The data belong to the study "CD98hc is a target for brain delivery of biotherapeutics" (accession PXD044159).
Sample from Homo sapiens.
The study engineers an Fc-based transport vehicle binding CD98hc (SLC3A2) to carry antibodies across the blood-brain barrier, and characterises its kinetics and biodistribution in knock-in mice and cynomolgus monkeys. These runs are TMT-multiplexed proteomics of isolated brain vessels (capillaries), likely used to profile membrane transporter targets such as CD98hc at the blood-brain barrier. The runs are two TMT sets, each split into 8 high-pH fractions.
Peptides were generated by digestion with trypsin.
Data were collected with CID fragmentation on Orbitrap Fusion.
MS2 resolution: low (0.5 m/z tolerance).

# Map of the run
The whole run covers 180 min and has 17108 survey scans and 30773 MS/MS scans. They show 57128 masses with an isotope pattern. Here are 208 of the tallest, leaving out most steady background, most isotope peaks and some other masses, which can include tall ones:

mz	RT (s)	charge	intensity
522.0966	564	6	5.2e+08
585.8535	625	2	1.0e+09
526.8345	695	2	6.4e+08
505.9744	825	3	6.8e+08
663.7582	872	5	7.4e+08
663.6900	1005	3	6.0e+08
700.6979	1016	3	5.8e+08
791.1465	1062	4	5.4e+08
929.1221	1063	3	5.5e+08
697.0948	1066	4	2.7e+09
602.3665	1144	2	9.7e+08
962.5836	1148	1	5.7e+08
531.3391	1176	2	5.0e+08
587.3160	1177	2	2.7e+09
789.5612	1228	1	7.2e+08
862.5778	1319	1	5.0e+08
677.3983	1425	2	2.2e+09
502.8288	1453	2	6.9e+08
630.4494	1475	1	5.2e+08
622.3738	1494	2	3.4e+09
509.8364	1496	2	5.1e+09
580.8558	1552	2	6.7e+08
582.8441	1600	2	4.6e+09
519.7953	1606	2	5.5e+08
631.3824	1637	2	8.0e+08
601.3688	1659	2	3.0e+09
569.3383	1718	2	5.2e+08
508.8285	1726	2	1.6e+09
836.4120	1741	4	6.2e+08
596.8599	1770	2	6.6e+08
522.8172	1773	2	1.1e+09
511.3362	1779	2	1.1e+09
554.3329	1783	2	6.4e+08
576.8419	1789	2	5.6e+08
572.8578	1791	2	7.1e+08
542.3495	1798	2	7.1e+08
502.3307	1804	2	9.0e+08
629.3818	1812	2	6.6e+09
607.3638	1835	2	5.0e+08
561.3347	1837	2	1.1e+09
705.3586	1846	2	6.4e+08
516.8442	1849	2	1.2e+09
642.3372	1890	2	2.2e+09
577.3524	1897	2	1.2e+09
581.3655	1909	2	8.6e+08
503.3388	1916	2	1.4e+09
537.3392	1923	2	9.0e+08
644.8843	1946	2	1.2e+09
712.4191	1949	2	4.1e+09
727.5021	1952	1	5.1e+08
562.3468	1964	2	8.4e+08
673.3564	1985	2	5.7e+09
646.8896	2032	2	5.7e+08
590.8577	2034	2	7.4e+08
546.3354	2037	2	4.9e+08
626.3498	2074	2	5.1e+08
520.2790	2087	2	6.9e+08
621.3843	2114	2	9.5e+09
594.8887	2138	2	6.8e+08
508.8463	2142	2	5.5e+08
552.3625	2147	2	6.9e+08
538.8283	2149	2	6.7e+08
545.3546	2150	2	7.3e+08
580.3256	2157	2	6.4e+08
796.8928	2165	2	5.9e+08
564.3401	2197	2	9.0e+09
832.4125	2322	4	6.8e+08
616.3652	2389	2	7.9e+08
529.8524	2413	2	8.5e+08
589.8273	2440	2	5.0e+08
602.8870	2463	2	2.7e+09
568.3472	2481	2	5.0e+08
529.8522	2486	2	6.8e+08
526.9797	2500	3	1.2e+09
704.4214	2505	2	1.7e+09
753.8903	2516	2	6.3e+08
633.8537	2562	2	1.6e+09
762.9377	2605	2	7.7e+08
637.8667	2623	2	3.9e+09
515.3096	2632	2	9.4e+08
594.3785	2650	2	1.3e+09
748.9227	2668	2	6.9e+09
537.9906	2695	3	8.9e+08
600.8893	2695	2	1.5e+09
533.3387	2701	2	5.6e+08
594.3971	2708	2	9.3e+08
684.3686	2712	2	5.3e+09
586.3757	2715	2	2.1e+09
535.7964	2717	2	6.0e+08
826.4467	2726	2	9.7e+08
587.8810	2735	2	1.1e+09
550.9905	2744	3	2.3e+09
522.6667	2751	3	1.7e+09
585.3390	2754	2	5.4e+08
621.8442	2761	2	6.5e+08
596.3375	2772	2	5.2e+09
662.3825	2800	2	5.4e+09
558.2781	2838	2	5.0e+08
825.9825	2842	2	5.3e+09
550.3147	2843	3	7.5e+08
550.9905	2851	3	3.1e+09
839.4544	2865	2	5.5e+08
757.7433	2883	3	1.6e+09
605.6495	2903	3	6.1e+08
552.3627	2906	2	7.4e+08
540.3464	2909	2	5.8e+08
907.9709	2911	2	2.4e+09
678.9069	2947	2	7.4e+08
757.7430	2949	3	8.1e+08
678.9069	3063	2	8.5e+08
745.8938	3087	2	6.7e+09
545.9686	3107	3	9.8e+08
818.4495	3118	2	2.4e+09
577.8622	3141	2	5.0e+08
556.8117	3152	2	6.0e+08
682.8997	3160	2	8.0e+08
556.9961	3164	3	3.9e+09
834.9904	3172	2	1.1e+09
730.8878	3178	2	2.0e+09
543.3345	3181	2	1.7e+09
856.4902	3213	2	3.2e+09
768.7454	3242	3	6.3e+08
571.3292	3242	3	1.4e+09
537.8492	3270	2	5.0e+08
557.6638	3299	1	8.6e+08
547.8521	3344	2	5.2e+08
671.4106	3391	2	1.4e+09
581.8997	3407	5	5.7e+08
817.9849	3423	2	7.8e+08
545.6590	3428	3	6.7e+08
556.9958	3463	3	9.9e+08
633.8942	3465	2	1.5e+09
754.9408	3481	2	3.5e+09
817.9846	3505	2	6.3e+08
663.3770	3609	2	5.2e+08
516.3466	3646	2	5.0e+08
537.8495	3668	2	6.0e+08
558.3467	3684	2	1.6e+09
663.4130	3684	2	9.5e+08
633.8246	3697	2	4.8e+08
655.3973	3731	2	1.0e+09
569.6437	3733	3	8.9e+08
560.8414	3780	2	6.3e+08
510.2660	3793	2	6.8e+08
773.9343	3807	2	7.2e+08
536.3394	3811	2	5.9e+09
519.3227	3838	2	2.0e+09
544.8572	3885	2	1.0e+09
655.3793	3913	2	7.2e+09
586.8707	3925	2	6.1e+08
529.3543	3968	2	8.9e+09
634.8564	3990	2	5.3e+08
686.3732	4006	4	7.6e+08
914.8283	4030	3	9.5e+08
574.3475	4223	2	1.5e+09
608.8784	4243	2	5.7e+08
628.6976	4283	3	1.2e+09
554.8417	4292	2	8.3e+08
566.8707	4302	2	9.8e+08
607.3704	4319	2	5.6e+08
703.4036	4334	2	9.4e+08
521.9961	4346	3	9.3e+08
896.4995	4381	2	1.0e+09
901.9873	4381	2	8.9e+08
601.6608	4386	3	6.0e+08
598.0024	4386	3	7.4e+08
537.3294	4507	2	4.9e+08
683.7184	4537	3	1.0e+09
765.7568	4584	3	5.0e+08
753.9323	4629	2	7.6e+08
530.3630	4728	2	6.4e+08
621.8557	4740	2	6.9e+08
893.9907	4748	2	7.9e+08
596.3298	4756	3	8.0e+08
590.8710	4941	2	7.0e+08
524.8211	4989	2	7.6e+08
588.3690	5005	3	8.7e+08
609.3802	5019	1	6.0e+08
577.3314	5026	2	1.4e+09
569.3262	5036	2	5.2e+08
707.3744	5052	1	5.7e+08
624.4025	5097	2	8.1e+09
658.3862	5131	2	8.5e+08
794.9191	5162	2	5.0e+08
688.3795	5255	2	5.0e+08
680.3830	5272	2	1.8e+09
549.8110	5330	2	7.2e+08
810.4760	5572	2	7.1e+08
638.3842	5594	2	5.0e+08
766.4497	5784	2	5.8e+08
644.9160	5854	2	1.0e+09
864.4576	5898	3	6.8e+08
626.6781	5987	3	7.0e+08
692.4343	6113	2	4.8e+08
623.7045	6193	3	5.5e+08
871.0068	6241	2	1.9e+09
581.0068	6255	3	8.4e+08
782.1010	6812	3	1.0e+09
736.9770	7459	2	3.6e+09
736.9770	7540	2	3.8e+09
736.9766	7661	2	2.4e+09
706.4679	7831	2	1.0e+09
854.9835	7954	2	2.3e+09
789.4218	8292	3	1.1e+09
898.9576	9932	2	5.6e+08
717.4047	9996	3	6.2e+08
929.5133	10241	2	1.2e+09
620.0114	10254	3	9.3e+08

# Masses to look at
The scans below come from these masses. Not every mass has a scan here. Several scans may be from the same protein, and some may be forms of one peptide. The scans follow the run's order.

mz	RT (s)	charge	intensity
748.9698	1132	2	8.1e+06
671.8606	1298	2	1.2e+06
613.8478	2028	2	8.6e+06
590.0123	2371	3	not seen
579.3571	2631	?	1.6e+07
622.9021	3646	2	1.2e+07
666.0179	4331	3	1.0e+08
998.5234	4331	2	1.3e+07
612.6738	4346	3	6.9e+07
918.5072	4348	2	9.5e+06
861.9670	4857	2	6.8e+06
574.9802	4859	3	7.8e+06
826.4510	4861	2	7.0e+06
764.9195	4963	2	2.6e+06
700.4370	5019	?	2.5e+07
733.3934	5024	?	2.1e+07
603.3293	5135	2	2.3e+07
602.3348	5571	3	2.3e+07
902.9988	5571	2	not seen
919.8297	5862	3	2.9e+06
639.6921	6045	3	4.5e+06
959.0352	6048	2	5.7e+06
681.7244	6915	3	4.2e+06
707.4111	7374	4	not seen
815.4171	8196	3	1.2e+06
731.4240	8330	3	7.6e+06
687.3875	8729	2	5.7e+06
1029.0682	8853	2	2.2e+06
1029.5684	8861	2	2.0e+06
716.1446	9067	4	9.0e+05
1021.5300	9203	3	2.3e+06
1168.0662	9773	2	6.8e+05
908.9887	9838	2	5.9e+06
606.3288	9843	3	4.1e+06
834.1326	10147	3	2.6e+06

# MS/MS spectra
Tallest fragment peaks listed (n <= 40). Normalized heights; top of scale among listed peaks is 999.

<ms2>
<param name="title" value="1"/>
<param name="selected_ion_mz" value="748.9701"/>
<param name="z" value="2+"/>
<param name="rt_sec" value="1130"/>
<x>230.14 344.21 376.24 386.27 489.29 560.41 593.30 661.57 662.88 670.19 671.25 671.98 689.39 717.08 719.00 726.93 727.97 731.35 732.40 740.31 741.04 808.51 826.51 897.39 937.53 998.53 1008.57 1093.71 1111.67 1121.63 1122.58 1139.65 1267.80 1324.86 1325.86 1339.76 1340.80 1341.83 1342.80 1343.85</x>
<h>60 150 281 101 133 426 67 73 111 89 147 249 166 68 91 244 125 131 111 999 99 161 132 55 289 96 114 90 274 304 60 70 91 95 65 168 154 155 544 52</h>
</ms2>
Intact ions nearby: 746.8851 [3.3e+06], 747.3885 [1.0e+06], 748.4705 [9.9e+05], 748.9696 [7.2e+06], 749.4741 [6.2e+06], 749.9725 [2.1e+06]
Proposed sequence: (tmt)-RITAHEALK(tmt)
Match probability: 99%
Peak identities: 376.24 y1, 386.27 b1, 489.29 y2, 560.41 y3, 689.39 y4, 740.31 parent-H2O++, 808.51 b5, 826.51 y5, 897.39 y6, 937.53 b6, 998.53 y7, 1008.57 b7, 1093.71 a8 or y8-H2O, 1111.67 y8, 1121.63 b8, 1122.58 b8 isotope

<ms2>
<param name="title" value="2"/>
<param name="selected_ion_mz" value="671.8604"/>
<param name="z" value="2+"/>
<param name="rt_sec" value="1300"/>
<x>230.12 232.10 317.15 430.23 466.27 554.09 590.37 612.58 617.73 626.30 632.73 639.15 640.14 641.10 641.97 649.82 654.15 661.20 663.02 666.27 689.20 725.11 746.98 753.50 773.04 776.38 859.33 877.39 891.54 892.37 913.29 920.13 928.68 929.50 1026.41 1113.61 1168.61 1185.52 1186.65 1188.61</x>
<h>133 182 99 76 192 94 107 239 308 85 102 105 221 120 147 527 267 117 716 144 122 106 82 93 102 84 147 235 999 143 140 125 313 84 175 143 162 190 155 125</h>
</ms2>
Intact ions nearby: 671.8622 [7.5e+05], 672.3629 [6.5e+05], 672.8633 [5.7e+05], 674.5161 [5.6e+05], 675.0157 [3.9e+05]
Proposed sequence: (tmt)-SLC(cam)VSTPGHR
Match probability: 99%
Peak identities: 317.15 b1, 430.23 b2, 466.27 y4, 590.37 b3, 654.15 y6, 661.20 a4, 663.02 parent-H2O++, 689.20 b4, 753.50 y7, 776.38 b5, 859.33 b6-H2O, 877.39 b6, 913.29 y8, 1026.41 y9, 1168.61 b9

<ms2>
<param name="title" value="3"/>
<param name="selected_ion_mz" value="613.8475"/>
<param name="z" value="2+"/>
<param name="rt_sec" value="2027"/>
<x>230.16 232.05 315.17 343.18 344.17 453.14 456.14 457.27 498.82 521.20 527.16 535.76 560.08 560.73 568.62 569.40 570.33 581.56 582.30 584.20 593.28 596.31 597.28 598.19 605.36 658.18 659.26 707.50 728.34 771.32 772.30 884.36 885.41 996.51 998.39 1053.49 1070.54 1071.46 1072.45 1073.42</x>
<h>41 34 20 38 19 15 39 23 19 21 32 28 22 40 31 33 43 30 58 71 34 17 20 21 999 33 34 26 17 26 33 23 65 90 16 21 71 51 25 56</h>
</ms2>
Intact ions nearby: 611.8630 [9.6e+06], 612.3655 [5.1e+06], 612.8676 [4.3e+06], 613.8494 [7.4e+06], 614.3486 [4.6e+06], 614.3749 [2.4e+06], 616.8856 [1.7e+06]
Proposed sequence: (tmt)-LLLHC(cam)EGR
Match probability: 99%
Peak identities: 232.05 y2, 315.17 a1, 343.18 b1, 456.14 b2, 521.20 y4, 569.40 b3, 658.18 y5, 771.32 y6, 884.36 y7

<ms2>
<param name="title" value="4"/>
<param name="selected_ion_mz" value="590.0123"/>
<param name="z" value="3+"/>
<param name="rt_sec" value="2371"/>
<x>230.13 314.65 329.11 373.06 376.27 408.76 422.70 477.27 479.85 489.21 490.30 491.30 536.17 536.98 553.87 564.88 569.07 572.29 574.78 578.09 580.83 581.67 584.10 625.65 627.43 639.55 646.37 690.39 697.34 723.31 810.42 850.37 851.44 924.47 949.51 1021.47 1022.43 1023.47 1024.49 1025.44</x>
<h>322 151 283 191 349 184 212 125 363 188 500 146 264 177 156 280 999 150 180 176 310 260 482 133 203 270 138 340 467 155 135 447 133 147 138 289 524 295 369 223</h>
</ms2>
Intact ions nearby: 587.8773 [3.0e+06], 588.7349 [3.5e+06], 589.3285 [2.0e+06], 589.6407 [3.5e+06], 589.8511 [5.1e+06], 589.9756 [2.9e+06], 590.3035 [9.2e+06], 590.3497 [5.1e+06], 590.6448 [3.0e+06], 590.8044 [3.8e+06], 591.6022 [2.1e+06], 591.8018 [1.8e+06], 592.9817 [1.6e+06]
Proposed sequence: (tmt)-AVHAHVNLGYTK(tmt)
Match probability: 99%
Peak identities: 373.06 b5++, 376.27 y1, 422.70 b6++, 477.27 y2, 479.85 b7++, 490.30 y11+++, 536.17 b8++, 564.88 b9++, 580.83 y8++, 584.10 parent-H2O+++, 646.37 b10++, 697.34 y4, 810.42 y5, 924.47 y6

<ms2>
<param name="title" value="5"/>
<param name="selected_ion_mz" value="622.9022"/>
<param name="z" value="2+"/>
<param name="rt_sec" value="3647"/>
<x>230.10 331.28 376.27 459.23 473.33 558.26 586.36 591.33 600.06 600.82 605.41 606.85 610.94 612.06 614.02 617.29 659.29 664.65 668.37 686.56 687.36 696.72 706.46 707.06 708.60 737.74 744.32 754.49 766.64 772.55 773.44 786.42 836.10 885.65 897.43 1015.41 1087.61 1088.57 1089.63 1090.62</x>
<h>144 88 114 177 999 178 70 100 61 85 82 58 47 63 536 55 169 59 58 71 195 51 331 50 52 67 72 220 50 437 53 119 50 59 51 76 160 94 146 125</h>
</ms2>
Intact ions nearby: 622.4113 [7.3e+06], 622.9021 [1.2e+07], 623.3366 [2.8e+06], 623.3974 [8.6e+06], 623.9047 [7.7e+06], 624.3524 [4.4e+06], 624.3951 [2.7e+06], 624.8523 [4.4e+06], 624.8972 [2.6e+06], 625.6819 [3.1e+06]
Proposed sequence: (tmt)-TQVTIPK(tmt)
Match probability: 99%
Peak identities: 331.28 b1, 376.27 y1, 459.23 b2, 473.33 y2, 558.26 b3, 586.36 y3, 614.02 parent-H2O++, 659.29 b4, 687.36 y4, 754.49 b5-H2O, 772.55 b5, 773.44 b5 isotope, 786.42 y5, 897.43 y6-NH3

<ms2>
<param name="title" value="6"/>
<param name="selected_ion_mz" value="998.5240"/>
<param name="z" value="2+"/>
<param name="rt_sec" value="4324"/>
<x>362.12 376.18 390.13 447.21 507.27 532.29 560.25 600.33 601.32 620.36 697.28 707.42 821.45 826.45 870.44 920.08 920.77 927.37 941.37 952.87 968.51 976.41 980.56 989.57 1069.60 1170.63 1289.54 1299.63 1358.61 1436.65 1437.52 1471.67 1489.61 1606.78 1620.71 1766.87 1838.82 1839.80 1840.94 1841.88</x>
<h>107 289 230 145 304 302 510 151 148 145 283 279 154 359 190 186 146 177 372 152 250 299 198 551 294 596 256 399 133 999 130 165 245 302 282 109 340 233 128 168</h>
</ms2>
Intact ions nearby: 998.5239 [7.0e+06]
Proposed sequence: (tmt)-C(cam)GIHETTFNSIMK(tmt)
Match probability: 99%
Peak identities: 362.12 a1, 376.18 y1, 390.13 b1, 447.21 b2, 507.27 y2, 532.29 a3, 560.25 b3, 620.36 y3, 697.28 b4, 707.42 y4, 821.45 y5, 826.45 b5, 927.37 b6, 968.51 y6, 989.57 parent-H2O++, 1069.60 y7, 1170.63 y8, 1289.54 b9, 1299.63 y9, 1358.61 b10-H2O, 1436.65 y10, 1437.52 y10 isotope, 1471.67 b11-H2O, 1489.61 b11, 1606.78 y12, 1620.71 b12

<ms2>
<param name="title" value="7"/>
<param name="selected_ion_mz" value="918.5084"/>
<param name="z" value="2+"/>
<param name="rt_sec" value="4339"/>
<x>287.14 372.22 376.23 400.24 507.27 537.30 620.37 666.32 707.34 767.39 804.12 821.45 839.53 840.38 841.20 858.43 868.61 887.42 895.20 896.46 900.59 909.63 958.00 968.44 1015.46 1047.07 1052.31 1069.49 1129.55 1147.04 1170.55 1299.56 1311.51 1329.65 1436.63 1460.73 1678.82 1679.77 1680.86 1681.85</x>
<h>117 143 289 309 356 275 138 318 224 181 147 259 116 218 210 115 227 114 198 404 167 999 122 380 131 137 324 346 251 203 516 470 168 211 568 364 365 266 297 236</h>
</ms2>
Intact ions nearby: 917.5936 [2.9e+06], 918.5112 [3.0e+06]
Compared with scan 6, this peptide measures about 160.03 Da lighter. Recurring here: scan 6's y3, y4, y5, y6, y7, y8, y9 and y10. Moved by the same mass: scan 6's b2 to 287.14 (b1 here), b3 to 400.24 (b2 here), b4 to 537.30 (b3 here), b5 to 666.32 (b4 here), b6 to 767.39 (b5 here).
Proposed sequence: (tmt)-GIHETTFNSIMK(tmt)
Match probability: 99%
Peak identities: 287.14 b1, 372.22 a2, 376.23 y1, 400.24 b2, 507.27 y2, 537.30 b3, 620.37 y3, 666.32 b4, 707.34 y4, 767.39 b5, 821.45 y5, 868.61 b6, 909.63 parent-H2O++, 968.44 y6, 1015.46 b7, 1069.49 y7, 1129.55 b8, 1170.55 y8, 1299.56 y9, 1329.65 b10, 1436.63 y10, 1460.73 b11

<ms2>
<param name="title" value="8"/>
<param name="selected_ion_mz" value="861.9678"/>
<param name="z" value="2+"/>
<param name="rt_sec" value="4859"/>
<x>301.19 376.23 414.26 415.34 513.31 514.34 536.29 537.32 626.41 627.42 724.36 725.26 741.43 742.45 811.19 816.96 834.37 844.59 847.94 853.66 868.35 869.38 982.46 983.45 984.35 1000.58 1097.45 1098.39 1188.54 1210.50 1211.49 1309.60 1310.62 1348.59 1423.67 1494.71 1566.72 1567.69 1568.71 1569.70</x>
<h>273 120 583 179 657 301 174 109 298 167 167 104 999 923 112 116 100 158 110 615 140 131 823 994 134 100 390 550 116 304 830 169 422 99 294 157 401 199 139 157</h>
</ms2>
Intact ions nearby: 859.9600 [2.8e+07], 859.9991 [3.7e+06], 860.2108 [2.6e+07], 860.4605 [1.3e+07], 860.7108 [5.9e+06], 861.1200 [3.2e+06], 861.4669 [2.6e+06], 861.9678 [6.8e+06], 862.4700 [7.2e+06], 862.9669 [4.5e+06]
Proposed sequence: (tmt)-ALVIDNGSGMC(cam)K(tmt)
Match probability: 99%
Peak identities: 301.19 b1, 376.23 y1, 414.26 b2, 415.34 b2 isotope, 513.31 b3, 514.34 b3 isotope, 536.29 y2, 626.41 b4, 724.36 y4, 741.43 b5, 811.19 y5, 868.35 y6, 982.46 y7, 1097.45 y8, 1210.50 y9, 1309.60 y10

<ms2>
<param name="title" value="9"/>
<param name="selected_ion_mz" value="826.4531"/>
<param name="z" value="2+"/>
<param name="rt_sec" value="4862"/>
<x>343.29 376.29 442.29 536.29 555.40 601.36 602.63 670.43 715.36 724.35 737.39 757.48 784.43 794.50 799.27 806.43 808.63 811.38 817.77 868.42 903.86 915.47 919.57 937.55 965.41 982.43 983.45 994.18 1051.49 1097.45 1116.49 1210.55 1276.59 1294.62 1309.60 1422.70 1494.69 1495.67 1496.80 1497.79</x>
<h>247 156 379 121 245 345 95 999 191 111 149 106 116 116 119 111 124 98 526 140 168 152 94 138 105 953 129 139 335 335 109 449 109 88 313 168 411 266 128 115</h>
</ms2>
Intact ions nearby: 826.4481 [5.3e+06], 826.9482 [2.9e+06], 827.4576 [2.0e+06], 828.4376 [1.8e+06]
Relative to scan 8, the neutral mass is about 71.03 Da lighter. The peaks in common include that scan's y2, y4, y5, y6, y7, y8, y9 and y10. Shifted by that mass: scan 8's b2 to 343.29 (b1 here), b3 to 442.29 (b2 here), b4 to 555.40 (b3 here), b5 to 670.43 (b4 here).
Proposed sequence: (tmt)-LVIDNGSGMC(cam)K(tmt)
Match probability: 99%
Peak identities: 343.29 b1, 376.29 y1, 442.29 b2, 536.29 y2, 555.40 b3, 670.43 b4, 724.35 y4, 784.43 b5, 811.38 y5, 817.77 parent-H2O++, 868.42 y6, 965.41 y7-NH3, 982.43 y7, 983.45 y7 isotope, 1097.45 y8, 1116.49 b9, 1210.55 y9, 1276.59 b10, 1309.60 y10

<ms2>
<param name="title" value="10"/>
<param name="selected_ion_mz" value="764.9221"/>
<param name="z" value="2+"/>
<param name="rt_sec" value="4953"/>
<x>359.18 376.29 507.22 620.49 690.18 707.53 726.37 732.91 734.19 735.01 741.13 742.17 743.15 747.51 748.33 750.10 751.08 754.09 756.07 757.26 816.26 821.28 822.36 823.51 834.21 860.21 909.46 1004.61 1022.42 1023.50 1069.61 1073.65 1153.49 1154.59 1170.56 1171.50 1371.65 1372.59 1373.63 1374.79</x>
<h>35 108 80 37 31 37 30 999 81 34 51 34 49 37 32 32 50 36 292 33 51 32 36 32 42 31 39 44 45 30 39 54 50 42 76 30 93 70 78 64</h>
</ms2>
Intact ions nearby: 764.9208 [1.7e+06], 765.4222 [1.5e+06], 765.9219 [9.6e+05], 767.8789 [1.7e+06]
Against scan 7, this peptide measures about 307.17 Da lighter. The peaks in common include that scan's y1, y2, y3, y4, y7 and y8. Shifted by that mass: scan 7's b8 to 822.36 (b5 here), b10 to 1022.42 (b7 here), b11 to 1153.49 (b8 here).
Proposed sequence: (tmt)-ETTFNSIMK(tmt)
Match probability: 99%
Peak identities: 376.29 y1, 507.22 y2, 620.49 y3, 707.53 y4, 756.07 parent-H2O++, 822.36 b5, 909.46 b6, 1004.61 b7-H2O, 1022.42 b7, 1023.50 b7 isotope, 1069.61 y7, 1153.49 b8, 1154.59 b8 isotope, 1170.56 y8, 1171.50 y8 isotope

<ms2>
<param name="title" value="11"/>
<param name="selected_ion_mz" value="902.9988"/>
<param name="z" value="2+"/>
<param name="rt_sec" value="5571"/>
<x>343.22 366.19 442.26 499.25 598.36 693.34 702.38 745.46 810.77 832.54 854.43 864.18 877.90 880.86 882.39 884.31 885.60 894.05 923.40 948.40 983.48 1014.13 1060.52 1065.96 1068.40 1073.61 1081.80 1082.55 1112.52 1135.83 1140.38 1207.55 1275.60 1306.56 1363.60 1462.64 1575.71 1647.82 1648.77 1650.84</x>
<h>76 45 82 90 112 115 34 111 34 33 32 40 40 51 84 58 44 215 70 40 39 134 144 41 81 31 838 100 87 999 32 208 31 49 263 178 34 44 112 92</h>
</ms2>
Proposed sequence: (tmt)-LVGVFHTEYGALNR
Match probability: 99%
Peak identities: 343.22 b1, 442.26 b2, 499.25 b3, 598.36 b4, 693.34 y6, 702.38 b11++, 745.46 b5, 854.43 a6, 882.39 b6, 894.05 parent-H2O++, 923.40 y8, 983.48 b7, 1060.52 y9, 1112.52 b8, 1207.55 y10, 1275.60 b9, 1306.56 y11, 1363.60 y12, 1462.64 y13

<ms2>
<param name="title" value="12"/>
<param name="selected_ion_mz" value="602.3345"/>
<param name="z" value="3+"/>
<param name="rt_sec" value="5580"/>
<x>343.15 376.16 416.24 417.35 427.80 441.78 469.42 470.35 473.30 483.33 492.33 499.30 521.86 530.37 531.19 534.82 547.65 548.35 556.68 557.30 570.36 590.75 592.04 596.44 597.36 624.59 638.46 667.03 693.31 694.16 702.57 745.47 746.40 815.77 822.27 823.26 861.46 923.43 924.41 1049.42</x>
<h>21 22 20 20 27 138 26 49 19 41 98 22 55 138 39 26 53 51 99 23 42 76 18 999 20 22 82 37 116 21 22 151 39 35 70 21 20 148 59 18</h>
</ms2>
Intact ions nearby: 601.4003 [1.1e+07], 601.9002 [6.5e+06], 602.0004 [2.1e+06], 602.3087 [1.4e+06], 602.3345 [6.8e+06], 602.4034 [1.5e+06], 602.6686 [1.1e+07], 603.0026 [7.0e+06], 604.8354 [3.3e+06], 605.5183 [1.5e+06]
The same neutral mass as scan 11, at another charge and at about the same time. Shared peaks include that scan's b1, b3, b5, b11++, y6 and y8.
Proposed sequence: (tmt)-LVGVFHTEYGALNR
Match probability: 99%
Peak identities: 343.15 b1, 441.78 b6++, 473.30 y4, 483.33 b7-H2O++, 492.33 b7++, 499.30 b3, 530.37 y5, 531.19 y5 isotope, 556.68 b8++, 570.36 a4, 596.44 parent-H2O+++, 638.46 b9++, 667.03 b10++, 693.31 y6, 694.16 y6 isotope, 702.57 b11++, 745.47 b5, 746.40 b5 isotope, 822.27 y7, 823.26 y7 isotope, 923.43 y8, 924.41 y8 isotope

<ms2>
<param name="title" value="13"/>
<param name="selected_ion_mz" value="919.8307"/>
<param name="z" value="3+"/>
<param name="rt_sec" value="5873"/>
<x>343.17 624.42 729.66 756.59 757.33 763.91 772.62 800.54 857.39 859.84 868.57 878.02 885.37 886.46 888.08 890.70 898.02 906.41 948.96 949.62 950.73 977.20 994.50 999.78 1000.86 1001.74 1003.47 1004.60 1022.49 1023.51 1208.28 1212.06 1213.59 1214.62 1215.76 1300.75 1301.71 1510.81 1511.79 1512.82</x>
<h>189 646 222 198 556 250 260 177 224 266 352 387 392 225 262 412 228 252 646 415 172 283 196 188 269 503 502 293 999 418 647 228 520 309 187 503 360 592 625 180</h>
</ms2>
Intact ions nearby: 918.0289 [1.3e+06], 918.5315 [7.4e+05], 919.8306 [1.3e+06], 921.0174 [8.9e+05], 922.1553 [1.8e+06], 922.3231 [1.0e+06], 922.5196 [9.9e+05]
Proposed sequence: (tmt)-LPTTDGAHPQPISPIPGGVSSSGLSR
Match probability: 90%
Peak identities: 343.17 b1, 624.42 b10++, 729.66 b12++, 757.33 b5, 763.91 b13-H2O++, 857.39 a7, 868.57 y18++, 878.02 b15++, 885.37 b7, 886.46 b7 isotope, 906.41 y10, 994.50 a8, 1000.86 y21++, 1003.47 y11, 1004.60 y11 isotope, 1022.49 b8, 1023.51 b8 isotope, 1208.28 y25++, 1213.59 y13, 1214.62 y13 isotope, 1300.75 y14, 1301.71 y14 isotope, 1510.81 y16, 1511.79 y16 isotope

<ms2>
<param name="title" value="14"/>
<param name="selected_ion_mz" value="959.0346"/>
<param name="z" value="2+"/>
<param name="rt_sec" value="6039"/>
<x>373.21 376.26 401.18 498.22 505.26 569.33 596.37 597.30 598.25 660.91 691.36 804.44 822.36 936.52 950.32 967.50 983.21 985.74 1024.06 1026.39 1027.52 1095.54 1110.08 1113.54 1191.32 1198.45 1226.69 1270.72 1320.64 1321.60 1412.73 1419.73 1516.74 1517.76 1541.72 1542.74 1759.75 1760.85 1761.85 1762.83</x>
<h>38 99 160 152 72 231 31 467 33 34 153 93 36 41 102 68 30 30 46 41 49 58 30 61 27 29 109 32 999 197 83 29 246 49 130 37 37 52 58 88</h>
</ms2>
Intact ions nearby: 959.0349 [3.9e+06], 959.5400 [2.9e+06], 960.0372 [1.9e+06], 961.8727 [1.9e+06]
Proposed sequence: (tmt)-GNPVPQQYLWEK(tmt)
Match probability: 99%
Peak identities: 373.21 a2, 376.26 y1, 401.18 b2, 498.22 b3, 505.26 y2, 569.33 a4, 597.30 b4, 598.25 b4 isotope, 660.91 y8++, 691.36 y3, 804.44 y4, 822.36 b6, 967.50 y5, 1113.54 b8, 1226.69 b9, 1320.64 y8, 1321.60 y8 isotope, 1412.73 b10, 1419.73 y9, 1516.74 y10, 1517.76 y10 isotope, 1541.72 b11, 1542.74 b11 isotope

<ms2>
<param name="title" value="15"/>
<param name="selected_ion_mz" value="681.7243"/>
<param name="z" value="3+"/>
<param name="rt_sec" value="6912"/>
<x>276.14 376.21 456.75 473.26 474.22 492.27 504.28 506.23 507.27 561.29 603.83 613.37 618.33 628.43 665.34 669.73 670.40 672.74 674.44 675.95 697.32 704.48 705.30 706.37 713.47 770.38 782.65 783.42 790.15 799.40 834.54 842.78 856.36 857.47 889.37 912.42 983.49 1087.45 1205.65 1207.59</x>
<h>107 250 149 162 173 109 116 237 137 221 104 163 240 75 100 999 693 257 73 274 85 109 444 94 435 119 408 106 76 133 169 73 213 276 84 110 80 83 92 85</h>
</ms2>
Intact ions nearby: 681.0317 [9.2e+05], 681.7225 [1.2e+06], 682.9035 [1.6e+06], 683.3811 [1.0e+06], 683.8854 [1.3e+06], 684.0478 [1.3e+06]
Proposed sequence: (tmt)-NIQDVLAQNLSGGQK(tmt)
Match probability: 99%
Peak identities: 376.21 y1, 456.75 b6++, 492.27 b7++, 504.28 y2, 561.29 y3, 613.37 b9++, 618.33 y4, 669.73 b10++, 672.74 y11++, 675.95 parent-H2O+++, 704.48 b11-H2O++, 705.30 y5, 706.37 y5 isotope, 713.47 b11++, 770.38 b13++, 799.40 b5, 834.54 b14++, 912.42 b6, 983.49 b7, 1207.59 b9-H2O

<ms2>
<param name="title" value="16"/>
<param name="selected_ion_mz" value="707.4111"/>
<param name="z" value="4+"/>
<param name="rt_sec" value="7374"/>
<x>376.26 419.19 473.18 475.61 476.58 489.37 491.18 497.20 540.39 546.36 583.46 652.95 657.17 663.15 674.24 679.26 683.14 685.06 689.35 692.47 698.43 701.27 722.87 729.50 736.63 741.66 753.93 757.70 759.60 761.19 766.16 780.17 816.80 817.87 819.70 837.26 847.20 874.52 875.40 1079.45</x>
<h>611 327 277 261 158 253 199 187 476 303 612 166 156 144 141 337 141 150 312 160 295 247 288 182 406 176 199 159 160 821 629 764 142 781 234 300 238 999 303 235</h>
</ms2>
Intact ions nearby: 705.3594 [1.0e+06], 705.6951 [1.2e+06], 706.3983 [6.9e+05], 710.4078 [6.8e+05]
Proposed sequence: (tmt)-GTLPPAALEPQTTVIHNPVDGIK(tmt)
Match probability: 90%
Peak identities: 376.26 y1, 473.18 a3, 489.37 y2, 546.36 y3, 583.46 y14+++, 652.95 b11++, 753.93 b13++, 766.16 b6, 837.26 b7, 874.52 y14++, 1079.45 b9

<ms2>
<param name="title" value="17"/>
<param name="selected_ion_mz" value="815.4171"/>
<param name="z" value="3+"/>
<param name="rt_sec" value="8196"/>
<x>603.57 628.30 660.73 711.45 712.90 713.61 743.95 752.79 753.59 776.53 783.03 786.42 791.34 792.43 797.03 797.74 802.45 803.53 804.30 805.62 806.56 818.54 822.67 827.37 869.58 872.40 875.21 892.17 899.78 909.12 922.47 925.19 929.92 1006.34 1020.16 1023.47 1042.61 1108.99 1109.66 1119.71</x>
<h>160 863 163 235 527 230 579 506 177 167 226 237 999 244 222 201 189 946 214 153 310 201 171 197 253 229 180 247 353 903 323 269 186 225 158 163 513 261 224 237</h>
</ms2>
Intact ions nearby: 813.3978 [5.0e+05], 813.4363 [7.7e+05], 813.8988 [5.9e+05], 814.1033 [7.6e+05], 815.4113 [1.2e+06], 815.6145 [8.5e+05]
Proposed sequence: (tmt)-DLYANTVLSGGTTMYPGIADR
Match probability: 90%
Peak identities: 628.30 y6, 791.34 y7, 792.43 y7 isotope, 806.56 b5, 818.54 b14-H2O++, 827.37 b14++, 909.12 b15++, 922.47 y8, 1006.34 b7 or y9-NH3, 1023.47 y9, 1042.61 b18++, 1119.71 b8

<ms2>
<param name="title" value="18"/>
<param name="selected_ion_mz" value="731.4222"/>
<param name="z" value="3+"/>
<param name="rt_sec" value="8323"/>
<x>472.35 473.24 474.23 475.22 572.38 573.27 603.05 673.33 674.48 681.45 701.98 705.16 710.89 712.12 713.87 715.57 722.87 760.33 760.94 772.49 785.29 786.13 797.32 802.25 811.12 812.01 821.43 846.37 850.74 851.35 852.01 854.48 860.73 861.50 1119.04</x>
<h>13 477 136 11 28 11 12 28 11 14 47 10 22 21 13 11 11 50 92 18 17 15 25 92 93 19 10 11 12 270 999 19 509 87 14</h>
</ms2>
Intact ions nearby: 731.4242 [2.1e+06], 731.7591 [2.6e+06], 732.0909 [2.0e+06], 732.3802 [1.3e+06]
Proposed sequence: (tmt)-ITFTPSSGIASEVTVPK(tmt)
Match probability: 90%
Peak identities: 473.24 y2, 474.23 y2 isotope, 572.38 y3, 573.27 y3 isotope, 673.33 y4, 674.48 y4 isotope, 701.98 b12-H2O++, 710.89 b12++, 760.33 b13++, 811.12 b14++, 851.35 b15-H2O++, 860.73 b15++

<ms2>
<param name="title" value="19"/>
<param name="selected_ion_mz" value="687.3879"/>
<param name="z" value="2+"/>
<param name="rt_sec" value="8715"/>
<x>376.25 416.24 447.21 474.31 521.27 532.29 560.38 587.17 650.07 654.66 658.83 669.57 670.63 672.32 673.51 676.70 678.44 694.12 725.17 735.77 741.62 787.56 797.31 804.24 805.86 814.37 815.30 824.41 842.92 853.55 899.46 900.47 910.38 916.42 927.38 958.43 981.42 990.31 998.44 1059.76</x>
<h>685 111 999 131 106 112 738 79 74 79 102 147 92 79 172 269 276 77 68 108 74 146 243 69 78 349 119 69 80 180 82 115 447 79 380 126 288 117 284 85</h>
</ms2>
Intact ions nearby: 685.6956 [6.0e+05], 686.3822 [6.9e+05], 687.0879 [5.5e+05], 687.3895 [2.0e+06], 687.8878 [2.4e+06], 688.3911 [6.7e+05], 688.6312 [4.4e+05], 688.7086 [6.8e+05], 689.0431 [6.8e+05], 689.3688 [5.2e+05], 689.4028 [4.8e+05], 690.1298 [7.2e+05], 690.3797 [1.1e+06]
Proposed sequence: FYFENLLAK(tmt)
Match probability: 99%
Peak identities: 376.25 y1, 447.21 y2, 532.29 y7++, 560.38 y3, 587.17 b4, 673.51 y4, 678.44 parent-H2O++, 787.56 y5, 797.31 b6-NH3, 814.37 b6, 815.30 b6 isotope, 899.46 a7 or y6-NH3, 910.38 b7-NH3, 916.42 y6, 927.38 b7, 981.42 b8-NH3, 998.44 b8

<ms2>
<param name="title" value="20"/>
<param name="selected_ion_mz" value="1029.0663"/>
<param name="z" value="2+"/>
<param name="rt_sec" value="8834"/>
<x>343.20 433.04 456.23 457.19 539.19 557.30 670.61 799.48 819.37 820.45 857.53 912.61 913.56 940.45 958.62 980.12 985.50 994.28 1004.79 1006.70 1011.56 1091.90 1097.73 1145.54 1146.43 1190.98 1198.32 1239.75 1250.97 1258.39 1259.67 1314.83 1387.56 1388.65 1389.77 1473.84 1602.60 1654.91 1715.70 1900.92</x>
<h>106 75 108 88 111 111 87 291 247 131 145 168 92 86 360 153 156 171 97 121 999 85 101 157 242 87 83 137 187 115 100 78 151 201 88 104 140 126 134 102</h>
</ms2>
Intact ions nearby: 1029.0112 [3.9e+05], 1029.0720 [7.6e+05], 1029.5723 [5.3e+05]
Proposed sequence: (tmt)-LITIEINPDC(cam)AAITQR
Match probability: 90%
Peak identities: 343.20 b1, 456.23 b2, 539.19 b3-H2O, 557.30 b3, 670.61 b4, 799.48 b5, 819.37 y7, 820.45 y7 isotope, 912.61 b6, 913.56 b6 isotope, 1145.54 y10, 1387.56 y12

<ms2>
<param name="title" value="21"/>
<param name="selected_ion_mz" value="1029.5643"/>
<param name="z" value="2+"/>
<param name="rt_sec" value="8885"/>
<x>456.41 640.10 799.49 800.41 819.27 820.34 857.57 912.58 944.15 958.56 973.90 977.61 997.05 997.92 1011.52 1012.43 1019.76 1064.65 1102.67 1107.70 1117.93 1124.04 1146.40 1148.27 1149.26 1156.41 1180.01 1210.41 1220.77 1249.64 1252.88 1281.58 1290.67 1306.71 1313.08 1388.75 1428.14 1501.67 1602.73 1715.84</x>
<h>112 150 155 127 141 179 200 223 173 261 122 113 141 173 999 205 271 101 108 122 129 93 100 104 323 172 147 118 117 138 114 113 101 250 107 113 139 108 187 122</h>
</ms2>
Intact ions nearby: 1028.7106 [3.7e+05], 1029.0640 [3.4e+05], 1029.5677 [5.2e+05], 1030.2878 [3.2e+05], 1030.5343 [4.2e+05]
Against scan 20, this peptide measures about 1.00 Da heavier. The peaks in common include scan 20's b2, b5 and b6.
Proposed sequence: (tmt)-LITIEINPDC(cam)AAITQ(deam)R
Match probability: 70%
Peak identities: 456.41 b2, 799.49 b5, 820.34 y7, 912.58 b6, 1146.40 y10, 1220.77 b9-H2O, 1388.75 y12, 1501.67 y13, 1602.73 y14, 1715.84 y15

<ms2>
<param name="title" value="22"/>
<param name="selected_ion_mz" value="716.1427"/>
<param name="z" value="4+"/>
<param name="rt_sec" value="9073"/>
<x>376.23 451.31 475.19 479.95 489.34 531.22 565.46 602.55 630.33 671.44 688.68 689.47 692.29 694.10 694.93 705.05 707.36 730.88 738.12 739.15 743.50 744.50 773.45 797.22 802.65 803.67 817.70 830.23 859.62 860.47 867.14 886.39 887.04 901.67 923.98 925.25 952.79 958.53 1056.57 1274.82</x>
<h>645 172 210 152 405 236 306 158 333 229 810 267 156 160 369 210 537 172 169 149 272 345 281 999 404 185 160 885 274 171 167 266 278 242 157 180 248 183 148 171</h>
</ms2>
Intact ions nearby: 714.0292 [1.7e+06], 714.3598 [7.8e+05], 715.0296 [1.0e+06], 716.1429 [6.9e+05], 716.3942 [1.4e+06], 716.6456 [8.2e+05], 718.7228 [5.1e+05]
Proposed sequence: (tmt)-ETTGIQVWNEVFVIDRPNGTK(tmt)
Match probability: 90%
Peak identities: 376.23 y1, 451.31 y6++, 479.95 b7++, 565.46 y8++, 688.68 y10++, 738.12 y11++, 802.65 y12++, 817.70 b12++, 859.62 b6 or y13++, 867.14 b13++, 901.67 y6, 923.98 b14++, 952.79 y14++, 958.53 b7

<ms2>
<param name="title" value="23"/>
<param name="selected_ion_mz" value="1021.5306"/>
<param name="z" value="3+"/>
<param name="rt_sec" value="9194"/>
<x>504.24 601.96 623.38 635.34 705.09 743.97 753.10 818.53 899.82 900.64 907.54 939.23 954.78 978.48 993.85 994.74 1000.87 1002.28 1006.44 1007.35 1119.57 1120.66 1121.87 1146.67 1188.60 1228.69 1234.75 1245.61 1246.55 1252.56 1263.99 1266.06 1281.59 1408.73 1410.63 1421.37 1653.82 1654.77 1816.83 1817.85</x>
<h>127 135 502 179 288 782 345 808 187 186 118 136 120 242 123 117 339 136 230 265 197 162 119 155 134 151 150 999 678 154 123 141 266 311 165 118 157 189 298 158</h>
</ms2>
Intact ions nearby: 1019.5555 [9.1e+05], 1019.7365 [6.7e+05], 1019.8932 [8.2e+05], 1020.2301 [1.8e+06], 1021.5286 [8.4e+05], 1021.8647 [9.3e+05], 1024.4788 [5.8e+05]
Proposed sequence: (tmt)-DLYANTVLSGGTTMYPGIADRMQ(deam)K(tmt) picked at isotope +1
Match probability: 60%
Peak identities: 623.38 y9++, 705.09 y10++, 753.10 b13-H2O++ or y19+++, 818.53 b14-H2O++, 899.82 y14++ or b15-H2O++, 907.54 y5, 978.48 y6, 1006.44 b7, 1119.57 b8, 1120.66 b8 isotope, 1188.60 b9-H2O, 1228.69 y9-NH3, 1245.61 y9, 1246.55 y9 isotope, 1408.73 y10, 1653.82 b14, 1654.77 b14 isotope, 1816.83 b15, 1817.85 b15 isotope

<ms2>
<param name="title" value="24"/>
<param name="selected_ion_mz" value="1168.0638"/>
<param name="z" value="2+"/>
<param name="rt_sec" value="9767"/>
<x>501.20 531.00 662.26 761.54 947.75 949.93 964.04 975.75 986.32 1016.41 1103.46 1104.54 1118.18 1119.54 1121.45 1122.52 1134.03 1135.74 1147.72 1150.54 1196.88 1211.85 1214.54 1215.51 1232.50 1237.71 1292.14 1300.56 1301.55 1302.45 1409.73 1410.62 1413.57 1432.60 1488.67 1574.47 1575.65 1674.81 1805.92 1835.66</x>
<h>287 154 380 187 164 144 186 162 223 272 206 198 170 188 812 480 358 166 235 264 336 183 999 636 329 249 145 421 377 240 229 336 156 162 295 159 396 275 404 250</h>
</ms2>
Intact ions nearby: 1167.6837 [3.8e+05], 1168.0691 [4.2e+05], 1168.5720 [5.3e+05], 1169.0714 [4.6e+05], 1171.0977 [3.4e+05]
Proposed sequence: (tmt)-DSVMVSWSPPVASFDYYR
Match probability: 90%
Peak identities: 501.20 y3, 662.26 b4, 761.54 b5, 1016.41 b7-H2O, 1103.46 b8-H2O, 1121.45 b8, 1122.52 b8 isotope, 1214.54 y10, 1215.51 y10 isotope, 1301.55 y11, 1302.45 y11 isotope

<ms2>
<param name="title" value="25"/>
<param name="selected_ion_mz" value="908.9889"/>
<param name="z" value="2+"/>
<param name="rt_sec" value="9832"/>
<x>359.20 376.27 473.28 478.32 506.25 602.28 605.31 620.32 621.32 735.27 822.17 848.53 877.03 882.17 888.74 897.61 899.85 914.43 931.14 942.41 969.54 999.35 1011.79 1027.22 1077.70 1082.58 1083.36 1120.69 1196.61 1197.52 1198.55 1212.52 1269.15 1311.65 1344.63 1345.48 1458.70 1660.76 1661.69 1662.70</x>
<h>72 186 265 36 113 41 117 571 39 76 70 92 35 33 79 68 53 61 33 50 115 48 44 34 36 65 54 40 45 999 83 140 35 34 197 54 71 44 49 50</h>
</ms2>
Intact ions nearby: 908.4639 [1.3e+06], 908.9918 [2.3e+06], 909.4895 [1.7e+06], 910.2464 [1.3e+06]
Proposed sequence: (tmt)-EFVGC(cam)FIDFPK(tmt)
Match probability: 99%
Peak identities: 376.27 y1, 473.28 y2, 478.32 a2, 506.25 b2, 602.28 y3-H2O, 605.31 b3, 620.32 y3, 621.32 y3 isotope, 735.27 y4, 848.53 y5, 969.54 b6, 1082.58 b7, 1197.52 b8, 1198.55 b8 isotope, 1212.52 y8, 1311.65 y9, 1344.63 b9, 1345.48 b9 isotope, 1458.70 y10

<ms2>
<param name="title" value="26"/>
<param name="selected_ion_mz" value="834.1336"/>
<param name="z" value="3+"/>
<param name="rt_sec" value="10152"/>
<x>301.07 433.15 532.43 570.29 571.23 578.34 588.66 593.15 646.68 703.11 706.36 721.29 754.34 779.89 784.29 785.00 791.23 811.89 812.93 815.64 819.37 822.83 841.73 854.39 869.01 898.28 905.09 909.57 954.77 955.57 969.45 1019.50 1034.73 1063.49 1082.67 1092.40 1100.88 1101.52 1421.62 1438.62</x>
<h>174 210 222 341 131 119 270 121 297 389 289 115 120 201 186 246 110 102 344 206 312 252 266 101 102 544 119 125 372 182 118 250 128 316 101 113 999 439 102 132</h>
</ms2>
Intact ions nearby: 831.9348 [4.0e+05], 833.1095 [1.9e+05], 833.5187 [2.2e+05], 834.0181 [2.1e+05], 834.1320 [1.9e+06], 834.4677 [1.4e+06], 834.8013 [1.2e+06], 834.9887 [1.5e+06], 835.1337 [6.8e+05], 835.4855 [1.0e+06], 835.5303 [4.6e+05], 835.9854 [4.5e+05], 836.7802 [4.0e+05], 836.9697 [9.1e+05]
Proposed sequence: YHYELLNYIDLPVLAIHGK(tmt)
Match probability: 99%
Peak identities: 301.07 b2, 433.15 y2, 532.43 y8++, 570.29 y3, 571.23 y3 isotope, 588.66 y9++, 593.15 b4, 646.68 y10++, 703.11 y11++, 706.36 b5, 754.34 y5, 779.89 y18+++, 784.29 y12++, 819.37 b6, 841.73 y13++, 898.28 y14++, 909.57 b15++, 954.77 y15++, 1019.50 y16++, 1034.73 b17++, 1063.49 y8, 1100.88 y17++

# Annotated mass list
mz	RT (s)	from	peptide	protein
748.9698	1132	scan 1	(tmt)-RITAHEALK(tmt)	CAMK2B
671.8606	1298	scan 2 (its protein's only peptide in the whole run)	(tmt)-SLC(cam)VSTPGHR	PIGK (rests on one peptide)
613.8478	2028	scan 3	(tmt)-LLLHC(cam)EGR	CADM3
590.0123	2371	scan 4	(tmt)-AVHAHVNLGYTK(tmt)	NIPSNAP3A
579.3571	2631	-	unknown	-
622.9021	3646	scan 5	(tmt)-TQVTIPK(tmt)	HNRNPK
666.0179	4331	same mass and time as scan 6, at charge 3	(tmt)-C(cam)GIHETTFNSIMK(tmt)	ACTG1 (or a close relative)
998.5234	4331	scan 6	(tmt)-C(cam)GIHETTFNSIMK(tmt)	ACTG1 (or a close relative)
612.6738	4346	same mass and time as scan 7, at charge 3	(tmt)-GIHETTFNSIMK(tmt)	ACTG1 (or a close relative)
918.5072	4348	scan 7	(tmt)-GIHETTFNSIMK(tmt)	ACTG1 (or a close relative)
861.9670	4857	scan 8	(tmt)-ALVIDNGSGMC(cam)K(tmt)	ACTG1
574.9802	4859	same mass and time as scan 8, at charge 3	(tmt)-ALVIDNGSGMC(cam)K(tmt)	ACTG1
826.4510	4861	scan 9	(tmt)-LVIDNGSGMC(cam)K(tmt)	ACTG1 (or a close relative)
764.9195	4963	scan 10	(tmt)-ETTFNSIMK(tmt)	ACTG1 (or a close relative)
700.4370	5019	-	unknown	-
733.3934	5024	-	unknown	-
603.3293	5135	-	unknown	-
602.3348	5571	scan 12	(tmt)-LVGVFHTEYGALNR	NIPSNAP3A
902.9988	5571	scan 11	(tmt)-LVGVFHTEYGALNR	NIPSNAP3A
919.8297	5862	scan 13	(tmt)-LPTTDGAHPQPISPIPGGVSSSGLSR	ESAM
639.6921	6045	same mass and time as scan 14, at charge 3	(tmt)-GNPVPQQYLWEK(tmt)	CADM3
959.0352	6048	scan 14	(tmt)-GNPVPQQYLWEK(tmt)	CADM3
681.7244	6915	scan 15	(tmt)-NIQDVLAQNLSGGQK(tmt)	ABCA8
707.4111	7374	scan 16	(tmt)-GTLPPAALEPQTTVIHNPVDGIK(tmt)	CAMK2B
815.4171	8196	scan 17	(tmt)-DLYANTVLSGGTTMYPGIADR	ACTG1 (or a close relative)
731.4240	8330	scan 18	(tmt)-ITFTPSSGIASEVTVPK(tmt)	TNR
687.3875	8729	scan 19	FYFENLLAK(tmt)	CAMK2B
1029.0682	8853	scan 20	(tmt)-LITIEINPDC(cam)AAITQR	COMT
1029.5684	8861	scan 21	(tmt)-LITIEINPDC(cam)AAITQ(deam)R (uncertain)	COMT, if the peptide is right
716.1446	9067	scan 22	(tmt)-ETTGIQVWNEVFVIDRPNGTK(tmt)	ATL2
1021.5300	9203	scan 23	(tmt)-DLYANTVLSGGTTMYPGIADRMQ(deam)K(tmt) picked at isotope +1 (uncertain)	ACTG1 (or a close relative), if the peptide is right
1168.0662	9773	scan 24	(tmt)-DSVMVSWSPPVASFDYYR	TNR
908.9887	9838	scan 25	(tmt)-EFVGC(cam)FIDFPK(tmt)	ECI2
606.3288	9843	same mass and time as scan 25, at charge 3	(tmt)-EFVGC(cam)FIDFPK(tmt)	ECI2
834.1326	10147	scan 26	YHYELLNYIDLPVLAIHGK(tmt)	DDX18

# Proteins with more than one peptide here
- Scans 1, 16 and 19: 3 peptides of Calcium/calmodulin-dependent protein kinase type II subunit beta (CAMK2B, Q13554). These scans cover residues 260-268, 370-392 and 585-593 of its 666 residues.
- Scans 3 and 14: 2 peptides of Cell adhesion molecule 3 (CADM3, Q8N126). These scans cover residues 250-269 of its 398 residues.
- Scans 4, 11 and 12: 2 peptides of Protein NipSnap homolog 3A (NIPSNAP3A, Q9UFN0). These scans cover residues 168-193 of its 247 residues.
- Scans 6, 7, 8, 9, 10 and 17: 6 peptides of Actin, cytoplasmic 2 (ACTG1, P63261). These scans cover residues 7-18, 272-284 and 292-312 of its 375 residues. 5 of the peptides could also come from a close relative. Scan 23 may belong here too.
- Scans 18 and 24: 2 peptides of Tenascin-R (TNR, Q92752). These scans cover residues 718-734 and 878-895 of its 1358 residues.